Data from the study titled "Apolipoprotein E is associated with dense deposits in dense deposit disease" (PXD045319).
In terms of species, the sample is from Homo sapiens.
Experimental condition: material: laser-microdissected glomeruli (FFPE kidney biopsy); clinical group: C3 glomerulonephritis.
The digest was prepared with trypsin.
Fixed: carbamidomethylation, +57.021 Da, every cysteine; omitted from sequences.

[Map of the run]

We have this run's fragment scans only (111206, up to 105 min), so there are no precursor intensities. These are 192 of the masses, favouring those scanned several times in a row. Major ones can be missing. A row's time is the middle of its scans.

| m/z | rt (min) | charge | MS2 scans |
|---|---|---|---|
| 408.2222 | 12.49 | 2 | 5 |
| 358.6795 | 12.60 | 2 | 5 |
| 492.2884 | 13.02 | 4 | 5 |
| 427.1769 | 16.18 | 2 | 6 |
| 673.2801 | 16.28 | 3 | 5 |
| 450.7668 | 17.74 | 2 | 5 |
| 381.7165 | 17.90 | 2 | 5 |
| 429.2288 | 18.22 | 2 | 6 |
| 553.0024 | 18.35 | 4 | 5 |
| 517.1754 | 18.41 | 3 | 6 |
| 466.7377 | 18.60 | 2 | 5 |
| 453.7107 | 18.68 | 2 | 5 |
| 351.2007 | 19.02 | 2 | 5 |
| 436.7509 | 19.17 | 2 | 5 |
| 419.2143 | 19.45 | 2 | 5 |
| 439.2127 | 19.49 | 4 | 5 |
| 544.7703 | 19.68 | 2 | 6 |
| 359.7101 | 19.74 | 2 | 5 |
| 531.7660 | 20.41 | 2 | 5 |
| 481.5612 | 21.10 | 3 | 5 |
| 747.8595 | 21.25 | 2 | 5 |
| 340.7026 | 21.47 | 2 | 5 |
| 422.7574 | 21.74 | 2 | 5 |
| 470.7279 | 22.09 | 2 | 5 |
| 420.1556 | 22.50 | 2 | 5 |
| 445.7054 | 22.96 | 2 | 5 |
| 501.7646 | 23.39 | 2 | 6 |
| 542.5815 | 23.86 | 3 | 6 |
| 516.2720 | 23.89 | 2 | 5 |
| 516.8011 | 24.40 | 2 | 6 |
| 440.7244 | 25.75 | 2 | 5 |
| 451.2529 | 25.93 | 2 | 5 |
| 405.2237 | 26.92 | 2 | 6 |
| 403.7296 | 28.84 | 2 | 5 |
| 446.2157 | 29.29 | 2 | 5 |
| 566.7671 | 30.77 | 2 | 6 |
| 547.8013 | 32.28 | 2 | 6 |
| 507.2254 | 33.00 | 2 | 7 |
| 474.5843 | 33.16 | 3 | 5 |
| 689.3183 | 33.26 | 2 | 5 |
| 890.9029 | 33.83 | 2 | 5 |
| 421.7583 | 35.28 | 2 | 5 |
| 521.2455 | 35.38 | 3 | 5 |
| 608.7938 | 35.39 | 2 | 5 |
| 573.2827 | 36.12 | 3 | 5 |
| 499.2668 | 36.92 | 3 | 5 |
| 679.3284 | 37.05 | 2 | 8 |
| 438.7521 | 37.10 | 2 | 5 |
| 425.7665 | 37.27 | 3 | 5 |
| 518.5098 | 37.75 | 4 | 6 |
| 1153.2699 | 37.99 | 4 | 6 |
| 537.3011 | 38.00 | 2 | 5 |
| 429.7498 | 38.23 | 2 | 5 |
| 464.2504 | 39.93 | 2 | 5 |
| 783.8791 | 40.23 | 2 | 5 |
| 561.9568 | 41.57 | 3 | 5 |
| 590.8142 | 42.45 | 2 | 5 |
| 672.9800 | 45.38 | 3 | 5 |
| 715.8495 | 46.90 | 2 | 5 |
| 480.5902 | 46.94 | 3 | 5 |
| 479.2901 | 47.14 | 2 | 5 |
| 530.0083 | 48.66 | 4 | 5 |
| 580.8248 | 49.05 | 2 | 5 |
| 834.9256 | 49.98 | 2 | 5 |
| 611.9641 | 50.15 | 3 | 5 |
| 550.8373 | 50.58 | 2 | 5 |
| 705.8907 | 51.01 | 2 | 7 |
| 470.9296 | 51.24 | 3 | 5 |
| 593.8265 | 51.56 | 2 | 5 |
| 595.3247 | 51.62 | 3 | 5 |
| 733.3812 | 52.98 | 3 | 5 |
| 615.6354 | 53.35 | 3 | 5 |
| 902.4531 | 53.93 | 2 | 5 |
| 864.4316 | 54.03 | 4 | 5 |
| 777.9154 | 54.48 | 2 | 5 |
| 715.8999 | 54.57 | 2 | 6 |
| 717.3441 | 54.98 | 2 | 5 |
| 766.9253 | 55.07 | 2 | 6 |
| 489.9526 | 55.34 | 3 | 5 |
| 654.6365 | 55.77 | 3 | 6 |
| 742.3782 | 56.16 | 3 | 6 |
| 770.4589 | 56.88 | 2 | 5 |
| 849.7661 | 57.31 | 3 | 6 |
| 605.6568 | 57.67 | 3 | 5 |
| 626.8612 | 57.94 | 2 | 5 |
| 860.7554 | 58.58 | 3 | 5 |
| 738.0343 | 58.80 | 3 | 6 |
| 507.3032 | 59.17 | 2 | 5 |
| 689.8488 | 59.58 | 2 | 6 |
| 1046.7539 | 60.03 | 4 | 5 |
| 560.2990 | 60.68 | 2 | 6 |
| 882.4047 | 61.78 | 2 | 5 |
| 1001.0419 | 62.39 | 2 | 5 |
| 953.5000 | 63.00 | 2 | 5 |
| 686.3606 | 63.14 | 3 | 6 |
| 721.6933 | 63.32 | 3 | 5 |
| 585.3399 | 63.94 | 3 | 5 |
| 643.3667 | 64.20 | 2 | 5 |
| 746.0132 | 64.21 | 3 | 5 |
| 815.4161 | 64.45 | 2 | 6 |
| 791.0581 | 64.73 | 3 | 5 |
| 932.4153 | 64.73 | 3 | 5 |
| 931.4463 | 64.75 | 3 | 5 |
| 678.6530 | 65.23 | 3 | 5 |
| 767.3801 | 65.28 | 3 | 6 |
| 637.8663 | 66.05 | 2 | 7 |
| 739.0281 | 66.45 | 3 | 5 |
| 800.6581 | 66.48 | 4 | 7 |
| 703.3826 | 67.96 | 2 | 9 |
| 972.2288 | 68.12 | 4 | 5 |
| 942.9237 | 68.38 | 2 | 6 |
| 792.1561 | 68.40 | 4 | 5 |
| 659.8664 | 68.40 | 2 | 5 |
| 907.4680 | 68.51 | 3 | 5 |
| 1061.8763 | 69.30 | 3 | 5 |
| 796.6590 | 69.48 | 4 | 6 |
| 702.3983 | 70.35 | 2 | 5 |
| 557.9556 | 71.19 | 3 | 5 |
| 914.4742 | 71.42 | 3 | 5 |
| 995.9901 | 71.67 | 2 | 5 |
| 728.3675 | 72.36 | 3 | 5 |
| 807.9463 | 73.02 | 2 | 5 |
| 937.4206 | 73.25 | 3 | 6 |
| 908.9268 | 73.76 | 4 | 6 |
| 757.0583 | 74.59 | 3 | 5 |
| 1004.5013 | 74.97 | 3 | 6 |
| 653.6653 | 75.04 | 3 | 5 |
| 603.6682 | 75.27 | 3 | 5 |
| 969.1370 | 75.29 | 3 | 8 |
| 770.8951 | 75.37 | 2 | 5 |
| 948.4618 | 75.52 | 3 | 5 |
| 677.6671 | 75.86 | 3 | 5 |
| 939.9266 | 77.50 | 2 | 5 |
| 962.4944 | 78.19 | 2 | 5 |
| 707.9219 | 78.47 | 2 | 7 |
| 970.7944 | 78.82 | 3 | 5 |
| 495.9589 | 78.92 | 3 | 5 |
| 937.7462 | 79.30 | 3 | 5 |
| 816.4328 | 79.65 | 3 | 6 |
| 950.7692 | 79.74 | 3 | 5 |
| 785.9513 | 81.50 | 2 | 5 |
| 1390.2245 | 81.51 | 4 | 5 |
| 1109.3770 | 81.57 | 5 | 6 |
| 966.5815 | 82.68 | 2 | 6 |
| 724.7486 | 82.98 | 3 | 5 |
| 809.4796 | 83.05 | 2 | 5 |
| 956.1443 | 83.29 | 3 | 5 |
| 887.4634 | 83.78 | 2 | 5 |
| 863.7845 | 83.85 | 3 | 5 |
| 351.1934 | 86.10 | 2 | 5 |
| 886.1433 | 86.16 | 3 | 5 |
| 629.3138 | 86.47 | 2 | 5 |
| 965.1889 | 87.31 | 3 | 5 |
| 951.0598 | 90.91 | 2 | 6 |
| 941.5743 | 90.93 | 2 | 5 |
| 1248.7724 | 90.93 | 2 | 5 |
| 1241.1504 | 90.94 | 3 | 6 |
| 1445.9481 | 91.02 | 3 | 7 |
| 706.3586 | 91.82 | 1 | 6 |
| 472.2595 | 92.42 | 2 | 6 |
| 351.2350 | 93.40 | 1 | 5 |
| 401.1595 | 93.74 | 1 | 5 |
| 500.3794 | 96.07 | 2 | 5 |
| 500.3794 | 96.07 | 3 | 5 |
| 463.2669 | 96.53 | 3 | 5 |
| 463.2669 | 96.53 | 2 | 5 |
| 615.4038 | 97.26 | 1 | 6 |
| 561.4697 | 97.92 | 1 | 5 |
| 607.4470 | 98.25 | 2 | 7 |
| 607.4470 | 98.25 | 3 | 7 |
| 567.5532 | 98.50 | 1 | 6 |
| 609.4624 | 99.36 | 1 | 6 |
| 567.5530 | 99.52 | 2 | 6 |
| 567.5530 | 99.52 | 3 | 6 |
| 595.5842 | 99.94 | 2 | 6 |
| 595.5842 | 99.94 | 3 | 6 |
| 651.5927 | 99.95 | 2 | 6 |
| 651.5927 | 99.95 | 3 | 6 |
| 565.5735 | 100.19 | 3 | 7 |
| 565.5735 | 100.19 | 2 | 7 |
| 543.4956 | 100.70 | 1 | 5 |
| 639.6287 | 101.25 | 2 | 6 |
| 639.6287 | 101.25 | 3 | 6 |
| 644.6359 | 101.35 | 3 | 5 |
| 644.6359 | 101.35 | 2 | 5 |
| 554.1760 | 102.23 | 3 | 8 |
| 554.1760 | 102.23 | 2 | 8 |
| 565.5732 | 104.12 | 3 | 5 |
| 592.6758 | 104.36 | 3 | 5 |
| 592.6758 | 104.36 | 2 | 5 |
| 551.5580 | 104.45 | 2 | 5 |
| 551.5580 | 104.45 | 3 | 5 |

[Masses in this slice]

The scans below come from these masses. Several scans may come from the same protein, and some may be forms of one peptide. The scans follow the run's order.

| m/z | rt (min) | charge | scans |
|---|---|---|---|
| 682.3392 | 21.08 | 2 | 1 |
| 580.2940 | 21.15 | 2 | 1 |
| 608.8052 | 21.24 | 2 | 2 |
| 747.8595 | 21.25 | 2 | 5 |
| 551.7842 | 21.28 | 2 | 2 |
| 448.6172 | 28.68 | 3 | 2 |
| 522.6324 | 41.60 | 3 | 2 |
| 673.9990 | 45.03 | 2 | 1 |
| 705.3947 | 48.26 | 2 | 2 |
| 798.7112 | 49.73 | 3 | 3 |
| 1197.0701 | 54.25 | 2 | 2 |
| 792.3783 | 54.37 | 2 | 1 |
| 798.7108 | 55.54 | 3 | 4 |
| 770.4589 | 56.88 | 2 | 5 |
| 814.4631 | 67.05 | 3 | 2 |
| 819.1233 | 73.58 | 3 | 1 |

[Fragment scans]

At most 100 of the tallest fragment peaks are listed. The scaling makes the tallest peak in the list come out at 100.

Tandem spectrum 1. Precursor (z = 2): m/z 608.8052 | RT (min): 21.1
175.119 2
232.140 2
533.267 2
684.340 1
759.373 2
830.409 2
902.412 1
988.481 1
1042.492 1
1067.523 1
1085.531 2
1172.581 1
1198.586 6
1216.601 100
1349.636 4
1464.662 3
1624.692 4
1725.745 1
Peak identities: 175.119 = y1, 533.267 = y5, 684.340 = b8, 1042.492 = b12, 759.373 = y7-NH3, 830.409 = y8-NH3, 988.481 = y10-NH3, 1085.531 = y11-NH3, 1216.601 = precursor
Best match: GGPGTASRPSSSR
Confidence in the match: low
Not ruled out: none close
Protein: Vimentin (VIM, P08670), if the peptide is right

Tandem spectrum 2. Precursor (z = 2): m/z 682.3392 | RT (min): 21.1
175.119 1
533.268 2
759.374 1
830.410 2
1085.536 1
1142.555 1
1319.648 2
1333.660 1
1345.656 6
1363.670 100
Peak identities: 175.119 = y1, 533.268 = y5, 759.374 = y7-NH3, 830.410 = y8-NH3, 1085.536 = y11-NH3, 1142.555 = y12-NH3, 1363.670 = precursor
Best match: FGGPGTASRPSSSR
Confidence in the match: low
Not ruled out: none close
Protein: Vimentin (VIM, P08670), if the peptide is right

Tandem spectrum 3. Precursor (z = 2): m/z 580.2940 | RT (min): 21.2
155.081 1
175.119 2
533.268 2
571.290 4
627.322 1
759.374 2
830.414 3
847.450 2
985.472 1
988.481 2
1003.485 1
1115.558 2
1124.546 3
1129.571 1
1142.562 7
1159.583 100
Peak identities: 175.119 = y1, 533.268 = y5, 155.081 = b2, 627.322 = b7, 985.472 = b11, 759.374 = y7-NH3, 830.414 = y8-NH3, 988.481 = y10-NH3, 571.290 = precursor-H2O^2, 1159.583 = precursor
Best match: GPGTASRPSSSR
Confidence in the match: high
Not ruled out: none close
Protein: Vimentin (VIM, P08670)

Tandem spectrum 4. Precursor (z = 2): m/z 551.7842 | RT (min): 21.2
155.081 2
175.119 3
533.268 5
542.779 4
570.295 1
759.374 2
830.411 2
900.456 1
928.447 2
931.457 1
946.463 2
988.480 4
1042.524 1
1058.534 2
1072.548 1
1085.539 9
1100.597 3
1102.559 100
Relative to scan 3, the neutral mass is about 57.02 Da lighter. The peaks in common include that scan's y1 and y5. Moved by the same mass: scan 3's b7 to 570.295 (b6 here), b11 to 928.447 (b10 here).
Peak identities: 175.119 = y1, 533.268 = y5, 155.081 = b2, 570.295 = b6, 928.447 = b10, 759.374 = y7-NH3, 830.411 = y8-NH3, 931.457 = y9-NH3, 988.480 = y10-NH3, 900.456 = a10, 542.779 = precursor-H2O^2, 1102.559 = precursor
Best match: PGTASRPSSSR
Confidence in the match: high
Not ruled out: none close
Protein: Vimentin (VIM, P08670)

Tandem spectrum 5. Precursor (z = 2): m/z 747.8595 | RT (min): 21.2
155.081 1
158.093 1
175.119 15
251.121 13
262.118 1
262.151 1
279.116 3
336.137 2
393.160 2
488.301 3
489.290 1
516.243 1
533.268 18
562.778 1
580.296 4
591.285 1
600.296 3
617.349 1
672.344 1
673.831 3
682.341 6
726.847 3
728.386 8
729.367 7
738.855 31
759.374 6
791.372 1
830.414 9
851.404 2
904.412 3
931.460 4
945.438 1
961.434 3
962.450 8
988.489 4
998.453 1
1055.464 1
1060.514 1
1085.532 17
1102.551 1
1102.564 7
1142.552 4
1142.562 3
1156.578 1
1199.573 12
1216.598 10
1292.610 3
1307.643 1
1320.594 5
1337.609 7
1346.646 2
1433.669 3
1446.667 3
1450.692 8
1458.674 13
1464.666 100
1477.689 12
Compared with scan 3, this peptide measures about 335.13 Da heavier. Shared peaks include scan 3's y1 and y5. Shifted by that mass: that scan's b7 to 962.450 (b10 here), b11 to 1320.594 (b14 here).
Peak identities: 175.119 = y1, 262.151 = y2, 533.268 = y5, 1102.564 = y11, 580.296 = y12^2, 1216.598 = y13, 682.341 = y14^2, 279.116 = b2, 336.137 = b3, 393.160 = b4, 962.450 = b10, 1320.594 = b14, 158.093 = y1-NH3, 516.243 = y5-NH3, 672.344 = y6-NH3, 759.374 = y7-NH3, 830.414 = y8-NH3, 931.460 = y9-NH3, 988.489 = y10-NH3, 1085.532 = y11-NH3, 1142.552 = y12-NH3, 1199.573 = y13-NH3, 600.296 = y13-NH3^2, 1346.646 = y14-NH3, 673.831 = y14-NH3^2, 251.121 = a2, 1292.610 = a14, 738.855 = precursor-H2O^2, 155.081 = int(GP), 262.118 = int(FGG)
Best match: MFGGPGTASRPSSSR
Confidence in the match: very high
Not ruled out: none close
Protein: Vimentin (VIM, P08670)

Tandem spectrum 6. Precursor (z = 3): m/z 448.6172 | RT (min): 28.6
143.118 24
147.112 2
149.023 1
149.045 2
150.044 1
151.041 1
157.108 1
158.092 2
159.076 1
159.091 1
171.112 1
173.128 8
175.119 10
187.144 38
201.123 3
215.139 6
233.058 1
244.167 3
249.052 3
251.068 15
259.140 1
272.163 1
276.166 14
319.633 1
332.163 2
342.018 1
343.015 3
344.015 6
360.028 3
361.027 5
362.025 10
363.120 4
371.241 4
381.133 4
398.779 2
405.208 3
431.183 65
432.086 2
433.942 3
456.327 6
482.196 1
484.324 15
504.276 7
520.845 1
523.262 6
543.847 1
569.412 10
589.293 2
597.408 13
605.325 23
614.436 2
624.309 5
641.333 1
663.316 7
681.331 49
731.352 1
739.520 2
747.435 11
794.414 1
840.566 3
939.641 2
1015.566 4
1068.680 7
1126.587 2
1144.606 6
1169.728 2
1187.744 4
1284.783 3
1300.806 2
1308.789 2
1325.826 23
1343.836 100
Peak identities: 175.119 = y1, 276.166 = y2, 405.208 = y3, 504.276 = y4, 605.325 = y5, 747.435 = y6, 543.847 = y9^2, 1187.744 = y10, 371.241 = b3, 484.324 = b4, 597.408 = b5, 739.520 = b6, 840.566 = b7, 939.641 = b8, 1068.680 = b9, 1169.728 = b10, 157.108 = y1-H2O, 158.092 = y1-NH3, 259.140 = y2-NH3, 456.327 = a4, 569.412 = a5, 1343.836 = precursor
Best match: RTLLIK(me)TVETR
Confidence in the match: high
Not ruled out: none close
Protein: Vimentin (VIM, P08670)

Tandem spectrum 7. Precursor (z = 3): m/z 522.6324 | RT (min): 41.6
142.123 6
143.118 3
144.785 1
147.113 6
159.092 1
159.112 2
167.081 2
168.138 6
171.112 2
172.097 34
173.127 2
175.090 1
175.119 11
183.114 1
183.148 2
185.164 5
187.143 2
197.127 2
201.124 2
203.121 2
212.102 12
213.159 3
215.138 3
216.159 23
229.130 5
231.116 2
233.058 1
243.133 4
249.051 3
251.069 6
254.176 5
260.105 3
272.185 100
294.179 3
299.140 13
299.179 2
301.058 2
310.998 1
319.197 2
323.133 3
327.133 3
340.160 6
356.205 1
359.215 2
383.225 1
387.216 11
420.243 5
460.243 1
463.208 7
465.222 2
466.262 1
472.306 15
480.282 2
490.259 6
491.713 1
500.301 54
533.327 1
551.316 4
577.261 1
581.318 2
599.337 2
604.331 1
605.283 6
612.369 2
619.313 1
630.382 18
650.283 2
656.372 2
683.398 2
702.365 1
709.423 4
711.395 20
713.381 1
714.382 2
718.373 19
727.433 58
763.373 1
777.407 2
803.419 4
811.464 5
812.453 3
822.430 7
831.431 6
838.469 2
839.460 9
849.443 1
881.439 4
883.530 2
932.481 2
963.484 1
Peak identities: 147.113 = y1, 319.197 = y3, 420.243 = y4, 533.327 = y5, 630.382 = y6, 727.433 = y7, 387.216 = b3, 500.301 = b4, 299.179 = b5^2, 711.395 = b6, 356.205 = b6^2, 839.460 = b7, 612.369 = y6-H2O, 709.423 = y7-H2O, 838.469 = y8-NH3, 822.430 = b7-NH3, 460.243 = b8-NH3^2, 472.306 = a4, 683.398 = a6, 811.464 = a7, 340.160 = int(PNQ), 383.225 = int(PLTA), 480.282 = int(PPLTA)
Best match: RMVIPNQPPLTATK
Confidence in the match: very high
Not ruled out: none close
Protein: Lipoma-preferred partner (LPP, Q93052)

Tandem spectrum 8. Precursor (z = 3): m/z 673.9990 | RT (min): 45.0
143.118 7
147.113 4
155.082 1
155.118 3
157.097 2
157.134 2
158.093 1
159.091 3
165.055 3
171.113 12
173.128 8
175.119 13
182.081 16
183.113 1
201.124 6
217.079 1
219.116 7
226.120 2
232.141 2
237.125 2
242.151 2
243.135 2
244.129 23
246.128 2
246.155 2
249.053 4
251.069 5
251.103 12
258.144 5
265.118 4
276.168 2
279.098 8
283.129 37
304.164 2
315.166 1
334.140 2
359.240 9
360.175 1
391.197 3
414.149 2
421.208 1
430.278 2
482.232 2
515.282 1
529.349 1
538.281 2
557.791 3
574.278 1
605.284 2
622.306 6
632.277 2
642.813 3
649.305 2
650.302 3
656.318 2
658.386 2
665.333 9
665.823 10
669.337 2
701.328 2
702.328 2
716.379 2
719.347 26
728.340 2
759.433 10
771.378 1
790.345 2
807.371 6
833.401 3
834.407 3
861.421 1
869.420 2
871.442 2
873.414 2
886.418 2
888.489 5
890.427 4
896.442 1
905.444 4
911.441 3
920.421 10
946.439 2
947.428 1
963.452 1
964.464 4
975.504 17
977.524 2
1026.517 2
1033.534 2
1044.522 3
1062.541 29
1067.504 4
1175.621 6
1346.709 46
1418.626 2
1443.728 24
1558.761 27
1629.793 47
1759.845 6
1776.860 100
Peak identities: 175.119 = y1, 359.240 = y3, 557.791 = y10^2, 622.306 = y11^2, 665.823 = y12^2, 1443.728 = y13, 1558.761 = y14, 1629.793 = y15, 1776.860 = y16, 244.129 = b2, 391.197 = b3, 158.093 = y1-NH3, 1759.845 = y16-NH3, 226.120 = b2-H2O, 334.140 = int(FAD)
Best match: SK(fo)FADLSEAANRNNDALR
Confidence in the match: high
Not ruled out: none close
Protein: Vimentin (VIM, P08670)

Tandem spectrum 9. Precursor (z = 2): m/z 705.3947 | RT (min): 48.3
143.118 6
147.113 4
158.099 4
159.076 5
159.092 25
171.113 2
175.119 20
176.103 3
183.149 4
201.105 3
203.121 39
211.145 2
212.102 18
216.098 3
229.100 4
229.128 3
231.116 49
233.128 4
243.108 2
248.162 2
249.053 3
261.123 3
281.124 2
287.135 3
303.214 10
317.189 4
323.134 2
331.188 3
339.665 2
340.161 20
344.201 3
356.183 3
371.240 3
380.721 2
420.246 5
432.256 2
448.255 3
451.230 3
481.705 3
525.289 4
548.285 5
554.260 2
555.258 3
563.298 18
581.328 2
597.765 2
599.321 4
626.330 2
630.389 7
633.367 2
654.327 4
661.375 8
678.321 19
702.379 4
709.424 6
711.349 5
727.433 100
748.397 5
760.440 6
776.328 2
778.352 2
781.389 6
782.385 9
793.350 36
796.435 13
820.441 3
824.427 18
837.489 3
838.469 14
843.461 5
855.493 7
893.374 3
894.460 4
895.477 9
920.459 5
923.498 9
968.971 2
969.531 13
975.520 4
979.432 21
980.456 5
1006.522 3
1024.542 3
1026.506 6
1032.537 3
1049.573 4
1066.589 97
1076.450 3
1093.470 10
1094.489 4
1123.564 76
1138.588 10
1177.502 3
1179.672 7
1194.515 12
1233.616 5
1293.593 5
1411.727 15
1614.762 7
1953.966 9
Against scan 7, this peptide measures about 156.10 Da lighter. Shared peaks include that scan's y1, y4 and y7. Moved by the same mass: scan 7's b3 to 231.116 (b2 here), b4 to 344.201 (b3 here).
Peak identities: 147.113 = y1, 248.162 = y2, 420.246 = y4, 727.433 = y7, 855.493 = y8, 969.531 = y9, 1066.589 = y10, 1179.672 = y11, 231.116 = b2, 344.201 = b3, 709.424 = y7-H2O, 837.489 = y8-H2O, 838.469 = y8-NH3, 525.289 = y10-NH3^2, 203.121 = a2, 340.161 = int(PNQ), 581.328 = int(PPLTAT)
Best match: MVIPNQPPLTATK
Confidence in the match: very high
Not ruled out: none close
Protein: Lipoma-preferred partner (LPP, Q93052)

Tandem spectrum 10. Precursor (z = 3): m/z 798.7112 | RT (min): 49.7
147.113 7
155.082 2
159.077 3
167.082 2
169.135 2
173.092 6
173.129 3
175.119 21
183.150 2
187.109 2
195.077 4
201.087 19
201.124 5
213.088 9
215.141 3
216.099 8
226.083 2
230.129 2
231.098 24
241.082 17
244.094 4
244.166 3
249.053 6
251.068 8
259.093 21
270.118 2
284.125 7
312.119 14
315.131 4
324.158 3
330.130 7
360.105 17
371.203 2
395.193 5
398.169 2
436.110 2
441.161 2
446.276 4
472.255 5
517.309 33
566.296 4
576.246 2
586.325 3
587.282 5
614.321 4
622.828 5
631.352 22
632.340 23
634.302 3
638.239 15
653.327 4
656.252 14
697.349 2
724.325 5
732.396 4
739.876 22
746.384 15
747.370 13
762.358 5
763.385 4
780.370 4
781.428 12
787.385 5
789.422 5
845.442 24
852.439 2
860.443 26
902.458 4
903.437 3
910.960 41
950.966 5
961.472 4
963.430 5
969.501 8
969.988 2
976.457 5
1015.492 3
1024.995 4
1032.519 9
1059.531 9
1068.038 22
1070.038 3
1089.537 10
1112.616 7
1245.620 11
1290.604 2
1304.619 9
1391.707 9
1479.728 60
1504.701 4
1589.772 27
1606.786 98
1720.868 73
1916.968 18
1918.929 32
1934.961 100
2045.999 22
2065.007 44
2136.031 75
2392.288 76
Peak identities: 175.119 = y1, 446.276 = y4, 517.309 = y5, 631.352 = y6, 746.384 = y7, 845.442 = y8, 622.828 = y11^2, 1391.707 = y12, 739.876 = y13^2, 1606.786 = y14, 860.443 = y15^2, 910.960 = y16^2, 1934.961 = y17, 1032.519 = y18^2, 1068.038 = y19^2, 259.093 = b2, 330.130 = b3, 614.321 = y6-NH3, 1589.772 = y14-NH3, 902.458 = y16-NH3^2, 1916.968 = y17-H2O, 2045.999 = y18-H2O, 1059.531 = y19-NH3^2, 241.082 = b2-H2O, 312.119 = b3-H2O, 441.161 = b4-H2O, 656.252 = b6-H2O, 231.098 = a2, 159.077 = int(AS), 173.092 = int(EA-CO), 173.129 = int(SL-CO), 201.087 = int(EA), 201.124 = int(SL), 215.141 = int(TL), 216.099 = int(NT), 226.083 = int(EN-H2O), 244.094 = int(EN), 315.131 = int(AEN)
Best match: EEAENTLQSFRQDVDNASLAR as its M+1 isotope
Confidence in the match: moderate
Not ruled out: EEAEN(deam)TLQSFRQDVDNASLAR (very low)
Protein: Vimentin (VIM, P08670)

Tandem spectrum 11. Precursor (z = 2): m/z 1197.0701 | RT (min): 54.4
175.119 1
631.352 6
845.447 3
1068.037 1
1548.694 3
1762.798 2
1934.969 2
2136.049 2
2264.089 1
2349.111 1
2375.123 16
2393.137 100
Peak identities: 175.119 = y1, 631.352 = y6, 845.447 = y8, 1934.969 = y17, 1068.037 = y19^2, 2264.089 = y20, 1548.694 = b13, 1762.798 = b15, 2393.137 = precursor
Best match: EEAENTLQSFRQDVDNASLAR
Confidence in the match: high
Not ruled out: none close
Protein: Vimentin (VIM, P08670)

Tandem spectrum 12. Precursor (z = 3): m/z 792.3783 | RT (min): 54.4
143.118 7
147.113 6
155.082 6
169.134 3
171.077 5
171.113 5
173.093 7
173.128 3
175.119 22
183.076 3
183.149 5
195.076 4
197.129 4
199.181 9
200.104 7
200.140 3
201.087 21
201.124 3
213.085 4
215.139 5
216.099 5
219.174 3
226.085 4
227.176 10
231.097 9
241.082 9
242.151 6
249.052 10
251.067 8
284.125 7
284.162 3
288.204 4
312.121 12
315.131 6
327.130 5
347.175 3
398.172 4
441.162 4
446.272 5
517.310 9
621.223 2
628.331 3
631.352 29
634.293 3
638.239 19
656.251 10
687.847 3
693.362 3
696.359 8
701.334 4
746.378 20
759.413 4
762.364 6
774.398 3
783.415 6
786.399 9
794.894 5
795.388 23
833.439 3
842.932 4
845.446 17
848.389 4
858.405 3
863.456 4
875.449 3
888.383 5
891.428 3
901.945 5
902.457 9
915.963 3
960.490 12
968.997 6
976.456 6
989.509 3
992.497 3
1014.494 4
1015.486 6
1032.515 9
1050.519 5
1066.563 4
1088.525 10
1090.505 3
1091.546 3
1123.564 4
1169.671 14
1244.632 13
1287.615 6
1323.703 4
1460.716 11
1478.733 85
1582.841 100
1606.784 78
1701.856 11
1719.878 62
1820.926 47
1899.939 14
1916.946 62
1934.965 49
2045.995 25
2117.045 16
Against scan 11, this peptide measures about 18.01 Da lighter. The peaks in common include scan 11's y1, y6 and y8. Shifted by that mass: scan 11's y17 to 1916.946.
Peak identities: 175.119 = y1, 446.272 = y4, 517.310 = y5, 631.352 = y6, 746.378 = y7, 845.446 = y8, 1088.525 = y10, 1244.632 = y11, 696.359 = y12^2, 1478.733 = y13, 1606.784 = y14, 1719.878 = y15, 1916.946 = y17, 2045.995 = y18, 2117.045 = y19, 656.251 = b6, 687.847 = y12-NH3^2, 1460.716 = y13-H2O, 794.894 = y14-H2O^2, 795.388 = y14-NH3^2, 1701.856 = y15-H2O, 1899.939 = y17-NH3, 1014.494 = y18-H2O^2, 1050.519 = y19-NH3^2, 241.082 = b2-H2O, 312.121 = b3-H2O, 441.162 = b4-H2O, 638.239 = b6-H2O, 231.097 = a2, 169.134 = int(T(-h2o)L-CO), 173.093 = int(EA-CO), 173.128 = int(SL-CO), 183.076 = int(EA-H2O), 197.129 = int(T(-h2o)L), 201.087 = int(EA), 201.124 = int(SL), 216.099 = int(QS), 242.151 = int(LQ), 315.131 = int(AEN), 327.130 = int(ENT(-h2o))
Best match: EEAENT(-h2o)LQSFRQDVDNASLAR
Confidence in the match: low
Not ruled out: EEAENTLQS(-h2o)FRQDVDNASLAR (very low); EE(-h2o)AENTLQSFRQDVDNASLAR (very low); E(-h2o)EAENTLQSFRQDVDNASLAR (very low)
Positional isomers that this scan does not fully resolve.
Protein: Vimentin (VIM, P08670)

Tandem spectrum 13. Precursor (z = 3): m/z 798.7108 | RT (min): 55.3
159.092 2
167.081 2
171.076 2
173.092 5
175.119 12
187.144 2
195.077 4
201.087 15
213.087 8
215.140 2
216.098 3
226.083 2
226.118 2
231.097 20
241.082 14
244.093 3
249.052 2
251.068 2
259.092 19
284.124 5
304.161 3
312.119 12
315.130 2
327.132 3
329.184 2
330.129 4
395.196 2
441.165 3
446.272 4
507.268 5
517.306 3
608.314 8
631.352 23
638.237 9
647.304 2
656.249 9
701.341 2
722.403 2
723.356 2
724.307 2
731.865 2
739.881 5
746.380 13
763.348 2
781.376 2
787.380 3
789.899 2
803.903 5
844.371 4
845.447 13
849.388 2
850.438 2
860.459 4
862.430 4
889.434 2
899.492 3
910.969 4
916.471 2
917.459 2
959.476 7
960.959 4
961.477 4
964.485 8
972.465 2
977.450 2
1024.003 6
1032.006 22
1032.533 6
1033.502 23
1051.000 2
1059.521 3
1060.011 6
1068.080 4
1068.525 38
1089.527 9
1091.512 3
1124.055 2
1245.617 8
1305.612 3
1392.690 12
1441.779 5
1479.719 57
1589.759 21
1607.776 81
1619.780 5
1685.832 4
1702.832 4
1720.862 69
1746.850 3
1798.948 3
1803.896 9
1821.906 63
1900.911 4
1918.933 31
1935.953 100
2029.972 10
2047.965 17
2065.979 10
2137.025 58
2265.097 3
Relative to scan 11, this peptide measures about 0.98 Da heavier. Recurring here: that scan's y1, y6 and y8. Shifted by that mass, divided by the ion's charge: scan 11's y17 to 1935.953, y19^2 to 1068.525.
Peak identities: 175.119 = y1, 446.272 = y4, 517.306 = y5, 631.352 = y6, 746.380 = y7, 845.447 = y8, 1089.527 = y10, 1245.617 = y11, 1392.690 = y12, 1479.719 = y13, 1607.776 = y14, 1720.862 = y15, 1821.906 = y16, 1935.953 = y17, 1068.525 = y19^2, 259.092 = b2, 330.129 = b3, 1305.612 = b11, 1589.759 = y14-H2O, 1803.896 = y16-H2O, 1918.933 = y17-NH3, 959.476 = y17-H2O^2, 2047.965 = y18-NH3, 1024.003 = y18-H2O^2, 1059.521 = y19-H2O^2, 1060.011 = y19-NH3^2, 241.082 = b2-H2O, 312.119 = b3-H2O, 441.165 = b4-H2O, 656.249 = b6-H2O, 231.097 = a2, 173.092 = int(EA-CO), 187.144 = int(TL-CO), 201.087 = int(EA), 215.140 = int(TL), 216.098 = int(NT), 226.083 = int(EN-H2O), 244.093 = int(EN), 315.130 = int(AEN), 329.184 = int(NTL)
Best match: EEAENTLQSFRQ(deam)DVDNASLAR
Confidence in the match: high
Not ruled out: EEAEN(deam)TLQSFRQDVDNASLAR (very low)
Positional isomers that this scan does not fully resolve.
Protein: Vimentin (VIM, P08670)

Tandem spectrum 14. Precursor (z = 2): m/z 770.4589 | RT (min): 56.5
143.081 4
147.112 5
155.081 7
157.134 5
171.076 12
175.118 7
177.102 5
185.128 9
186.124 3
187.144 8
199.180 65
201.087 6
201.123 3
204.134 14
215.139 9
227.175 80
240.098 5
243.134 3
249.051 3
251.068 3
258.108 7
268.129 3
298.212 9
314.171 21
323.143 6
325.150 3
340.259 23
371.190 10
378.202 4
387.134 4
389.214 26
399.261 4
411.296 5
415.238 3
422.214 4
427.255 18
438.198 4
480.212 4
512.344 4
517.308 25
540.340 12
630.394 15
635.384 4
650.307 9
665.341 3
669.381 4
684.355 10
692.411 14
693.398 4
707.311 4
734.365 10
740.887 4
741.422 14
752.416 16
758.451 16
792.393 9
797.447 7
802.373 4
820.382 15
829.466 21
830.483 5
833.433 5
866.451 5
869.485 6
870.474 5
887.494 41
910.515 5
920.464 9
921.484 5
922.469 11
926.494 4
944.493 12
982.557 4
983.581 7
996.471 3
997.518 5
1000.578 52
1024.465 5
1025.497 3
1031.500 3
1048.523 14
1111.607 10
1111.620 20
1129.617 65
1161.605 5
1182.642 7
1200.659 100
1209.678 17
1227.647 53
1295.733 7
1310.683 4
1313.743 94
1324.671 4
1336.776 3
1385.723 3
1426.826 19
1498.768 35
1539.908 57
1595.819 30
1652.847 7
Peak identities: 147.112 = y1, 204.134 = y2, 389.214 = y4, 517.308 = y5, 630.394 = y6, 758.451 = y7, 887.494 = y8, 1000.578 = y9, 1129.617 = y10, 1200.659 = y11, 1313.743 = y12, 1426.826 = y13, 227.175 = b2, 340.259 = b3, 411.296 = b4, 540.340 = b5, 910.515 = b8, 1336.776 = b12, 186.124 = y2-H2O, 741.422 = y7-NH3, 869.485 = y8-H2O, 870.474 = y8-NH3, 1111.607 = y10-H2O, 1182.642 = y11-H2O, 1295.733 = y12-H2O, 199.180 = a2, 512.344 = a5, 1539.908 = precursor, 157.134 = int(LA-CO), 185.128 = int(LA), 201.087 = int(AE), 240.098 = int(EQ-H2O), 243.134 = int(EL), 258.108 = int(EQ), 298.212 = int(LLA), 314.171 = int(LAE), 371.190 = int(LEQ), 427.255 = int(LLAE)
Best match: ILLAELEQLKGQGK
Confidence in the match: very high
Not ruled out: none close
Protein: Vimentin (VIM, P08670)
Looks chimeric with: TLYLQSVTSIEER (2+, m/z 769.91): 175.118 = y1, 215.139 = b2, 378.202 = b3, 734.365 = y6, 833.433 = y7, 920.464 = y8, 1048.523 = y9, 1161.605 = y10, 1324.671 = y11

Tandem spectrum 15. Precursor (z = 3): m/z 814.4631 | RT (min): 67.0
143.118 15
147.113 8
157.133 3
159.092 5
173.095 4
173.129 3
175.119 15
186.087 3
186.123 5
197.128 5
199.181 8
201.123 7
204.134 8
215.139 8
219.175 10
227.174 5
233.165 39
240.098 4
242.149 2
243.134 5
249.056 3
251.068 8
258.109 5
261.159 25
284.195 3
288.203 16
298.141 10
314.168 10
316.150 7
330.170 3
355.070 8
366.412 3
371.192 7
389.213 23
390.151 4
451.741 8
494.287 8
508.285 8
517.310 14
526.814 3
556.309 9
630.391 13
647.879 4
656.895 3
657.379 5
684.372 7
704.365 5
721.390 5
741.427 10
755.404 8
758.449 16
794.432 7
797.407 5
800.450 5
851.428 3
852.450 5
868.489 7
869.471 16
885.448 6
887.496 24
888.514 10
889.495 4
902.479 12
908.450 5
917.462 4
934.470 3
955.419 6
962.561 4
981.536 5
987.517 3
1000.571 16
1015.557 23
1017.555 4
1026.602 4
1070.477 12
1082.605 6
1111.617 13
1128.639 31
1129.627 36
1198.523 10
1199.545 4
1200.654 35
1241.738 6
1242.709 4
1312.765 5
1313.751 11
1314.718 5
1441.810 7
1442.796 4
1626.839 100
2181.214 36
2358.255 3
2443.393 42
Relative to scan 14, the neutral mass is about 901.46 Da heavier. Recurring here: that scan's y5, y6, y7, y8, y9, y10, y11 and y12. Shifted by that mass: that scan's b2 to 1128.639 (b9 here), b3 to 1241.738 (b10 here), b4 to 1312.765 (b11 here), b5 to 1441.810 (b12 here).
Peak identities: 147.113 = y1, 204.134 = y2, 389.213 = y4, 517.310 = y5, 630.391 = y6, 758.449 = y7, 887.496 = y8, 1000.571 = y9, 1129.627 = y10, 1200.654 = y11, 1313.751 = y12, 657.379 = y12^2, 962.561 = y17^2, 1026.602 = y18^2, 2181.214 = y19, 261.159 = b2, 902.479 = b7, 451.741 = b7^2, 1015.557 = b8, 508.285 = b8^2, 1128.639 = b9, 1241.738 = b10, 1312.765 = b11, 656.895 = b11^2, 1441.810 = b12, 186.123 = y2-H2O, 741.427 = y7-NH3, 869.471 = y8-H2O, 1082.605 = y19-NH3^2, 885.448 = b7-NH3, 1111.617 = b9-NH3, 556.309 = b9-NH3^2, 647.879 = b11-H2O^2, 233.165 = a2, 186.087 = int(GQ), 199.181 = int(IL-CO), 215.139 = int(LE-CO), 227.174 = int(IL), 240.098 = int(EQ-H2O), 242.149 = int(QL), 243.134 = int(LE), 258.109 = int(EQ), 371.192 = int(LEQ)
Best match: FLEQQNK(me)ILLAELEQLKGQGK
Confidence in the match: high
Not ruled out: none close
Protein: Vimentin (VIM, P08670)

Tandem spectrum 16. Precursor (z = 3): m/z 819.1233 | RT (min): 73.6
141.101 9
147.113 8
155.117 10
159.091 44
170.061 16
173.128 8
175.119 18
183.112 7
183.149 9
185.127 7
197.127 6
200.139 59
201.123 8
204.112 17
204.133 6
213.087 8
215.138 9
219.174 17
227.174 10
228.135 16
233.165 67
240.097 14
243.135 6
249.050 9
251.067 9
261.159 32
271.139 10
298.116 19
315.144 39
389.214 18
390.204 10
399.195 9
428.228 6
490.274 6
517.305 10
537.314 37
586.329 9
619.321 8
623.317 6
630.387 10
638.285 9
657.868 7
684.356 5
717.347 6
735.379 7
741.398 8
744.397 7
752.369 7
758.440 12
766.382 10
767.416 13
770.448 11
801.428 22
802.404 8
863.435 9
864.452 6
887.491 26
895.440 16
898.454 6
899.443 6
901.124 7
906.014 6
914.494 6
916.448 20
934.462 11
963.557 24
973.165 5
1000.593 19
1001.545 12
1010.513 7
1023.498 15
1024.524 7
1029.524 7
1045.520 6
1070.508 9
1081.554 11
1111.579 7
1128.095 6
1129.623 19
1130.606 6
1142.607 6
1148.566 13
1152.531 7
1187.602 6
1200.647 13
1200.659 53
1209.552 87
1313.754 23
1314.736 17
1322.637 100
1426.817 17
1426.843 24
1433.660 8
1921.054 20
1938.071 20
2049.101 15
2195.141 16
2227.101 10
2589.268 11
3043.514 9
Relative to scan 15, the neutral mass is about 13.98 Da heavier. Recurring here: scan 15's y5, y6, y7, y8, y9, y10, y11 and y12. Moved by the same mass: scan 15's b7 to 916.448, b8 to 1029.524, b9 to 1142.607.
Peak identities: 147.113 = y1, 204.133 = y2, 389.214 = y4, 517.305 = y5, 630.387 = y6, 758.440 = y7, 887.491 = y8, 1000.593 = y9, 1129.623 = y10, 1200.659 = y11, 1313.754 = y12, 1426.817 = y13, 770.448 = y14^2, 1938.071 = y17, 261.159 = b2, 390.204 = b3, 916.448 = b7, 1029.524 = b8, 1142.607 = b9, 898.454 = b7-H2O, 899.443 = b7-NH3, 1921.054 = b16-H2O, 2049.101 = b17-H2O, 233.165 = a2, 399.195 = int(QNK(fo))
Best match: FLEQQNK(fo)ILLAELEQLKGQGK
Confidence in the match: high
Not ruled out: none close
Protein: Vimentin (VIM, P08670)

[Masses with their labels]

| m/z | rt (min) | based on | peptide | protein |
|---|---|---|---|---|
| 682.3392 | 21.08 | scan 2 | FGGPGTASRPSSSR (uncertain) | VIM, if the peptide is right |
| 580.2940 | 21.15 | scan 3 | GPGTASRPSSSR | VIM |
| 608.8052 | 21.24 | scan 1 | GGPGTASRPSSSR (uncertain) | VIM, if the peptide is right |
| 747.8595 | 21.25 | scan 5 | MFGGPGTASRPSSSR | VIM |
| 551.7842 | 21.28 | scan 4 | PGTASRPSSSR | VIM |
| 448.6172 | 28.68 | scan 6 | RTLLIK(me)TVETR | VIM |
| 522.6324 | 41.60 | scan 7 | RMVIPNQPPLTATK | LPP |
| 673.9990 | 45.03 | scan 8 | SK(fo)FADLSEAANRNNDALR | VIM |
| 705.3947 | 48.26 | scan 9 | MVIPNQPPLTATK | LPP |
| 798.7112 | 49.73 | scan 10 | EEAENTLQSFRQDVDNASLAR as its M+1 isotope (modification uncertain) | VIM |
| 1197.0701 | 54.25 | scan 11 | EEAENTLQSFRQDVDNASLAR | VIM |
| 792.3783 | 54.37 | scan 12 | EEAENT(-h2o)LQSFRQDVDNASLAR (site uncertain) | VIM |
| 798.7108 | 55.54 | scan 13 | EEAENTLQSFRQ(deam)DVDNASLAR (site uncertain) | VIM |
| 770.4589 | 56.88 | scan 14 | ILLAELEQLKGQGK | VIM |
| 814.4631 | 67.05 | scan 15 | FLEQQNK(me)ILLAELEQLKGQGK | VIM |
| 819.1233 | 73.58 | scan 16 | FLEQQNK(fo)ILLAELEQLKGQGK | VIM |

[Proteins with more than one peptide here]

- Scans 3, 4, 5, 6, 8, 10, 11, 12, 13, 14, 15 and 16: 8 peptides of Vimentin (VIM, P08670). These scans cover residues 14-28, 123-143, 197-217, 293-310 and 440-450 of its 466 residues. Scans 1 and 2 may belong here too.
- Scans 7 and 9: 2 peptides of Lipoma-preferred partner (LPP, Q93052). These scans cover residues 163-176 of its 612 residues.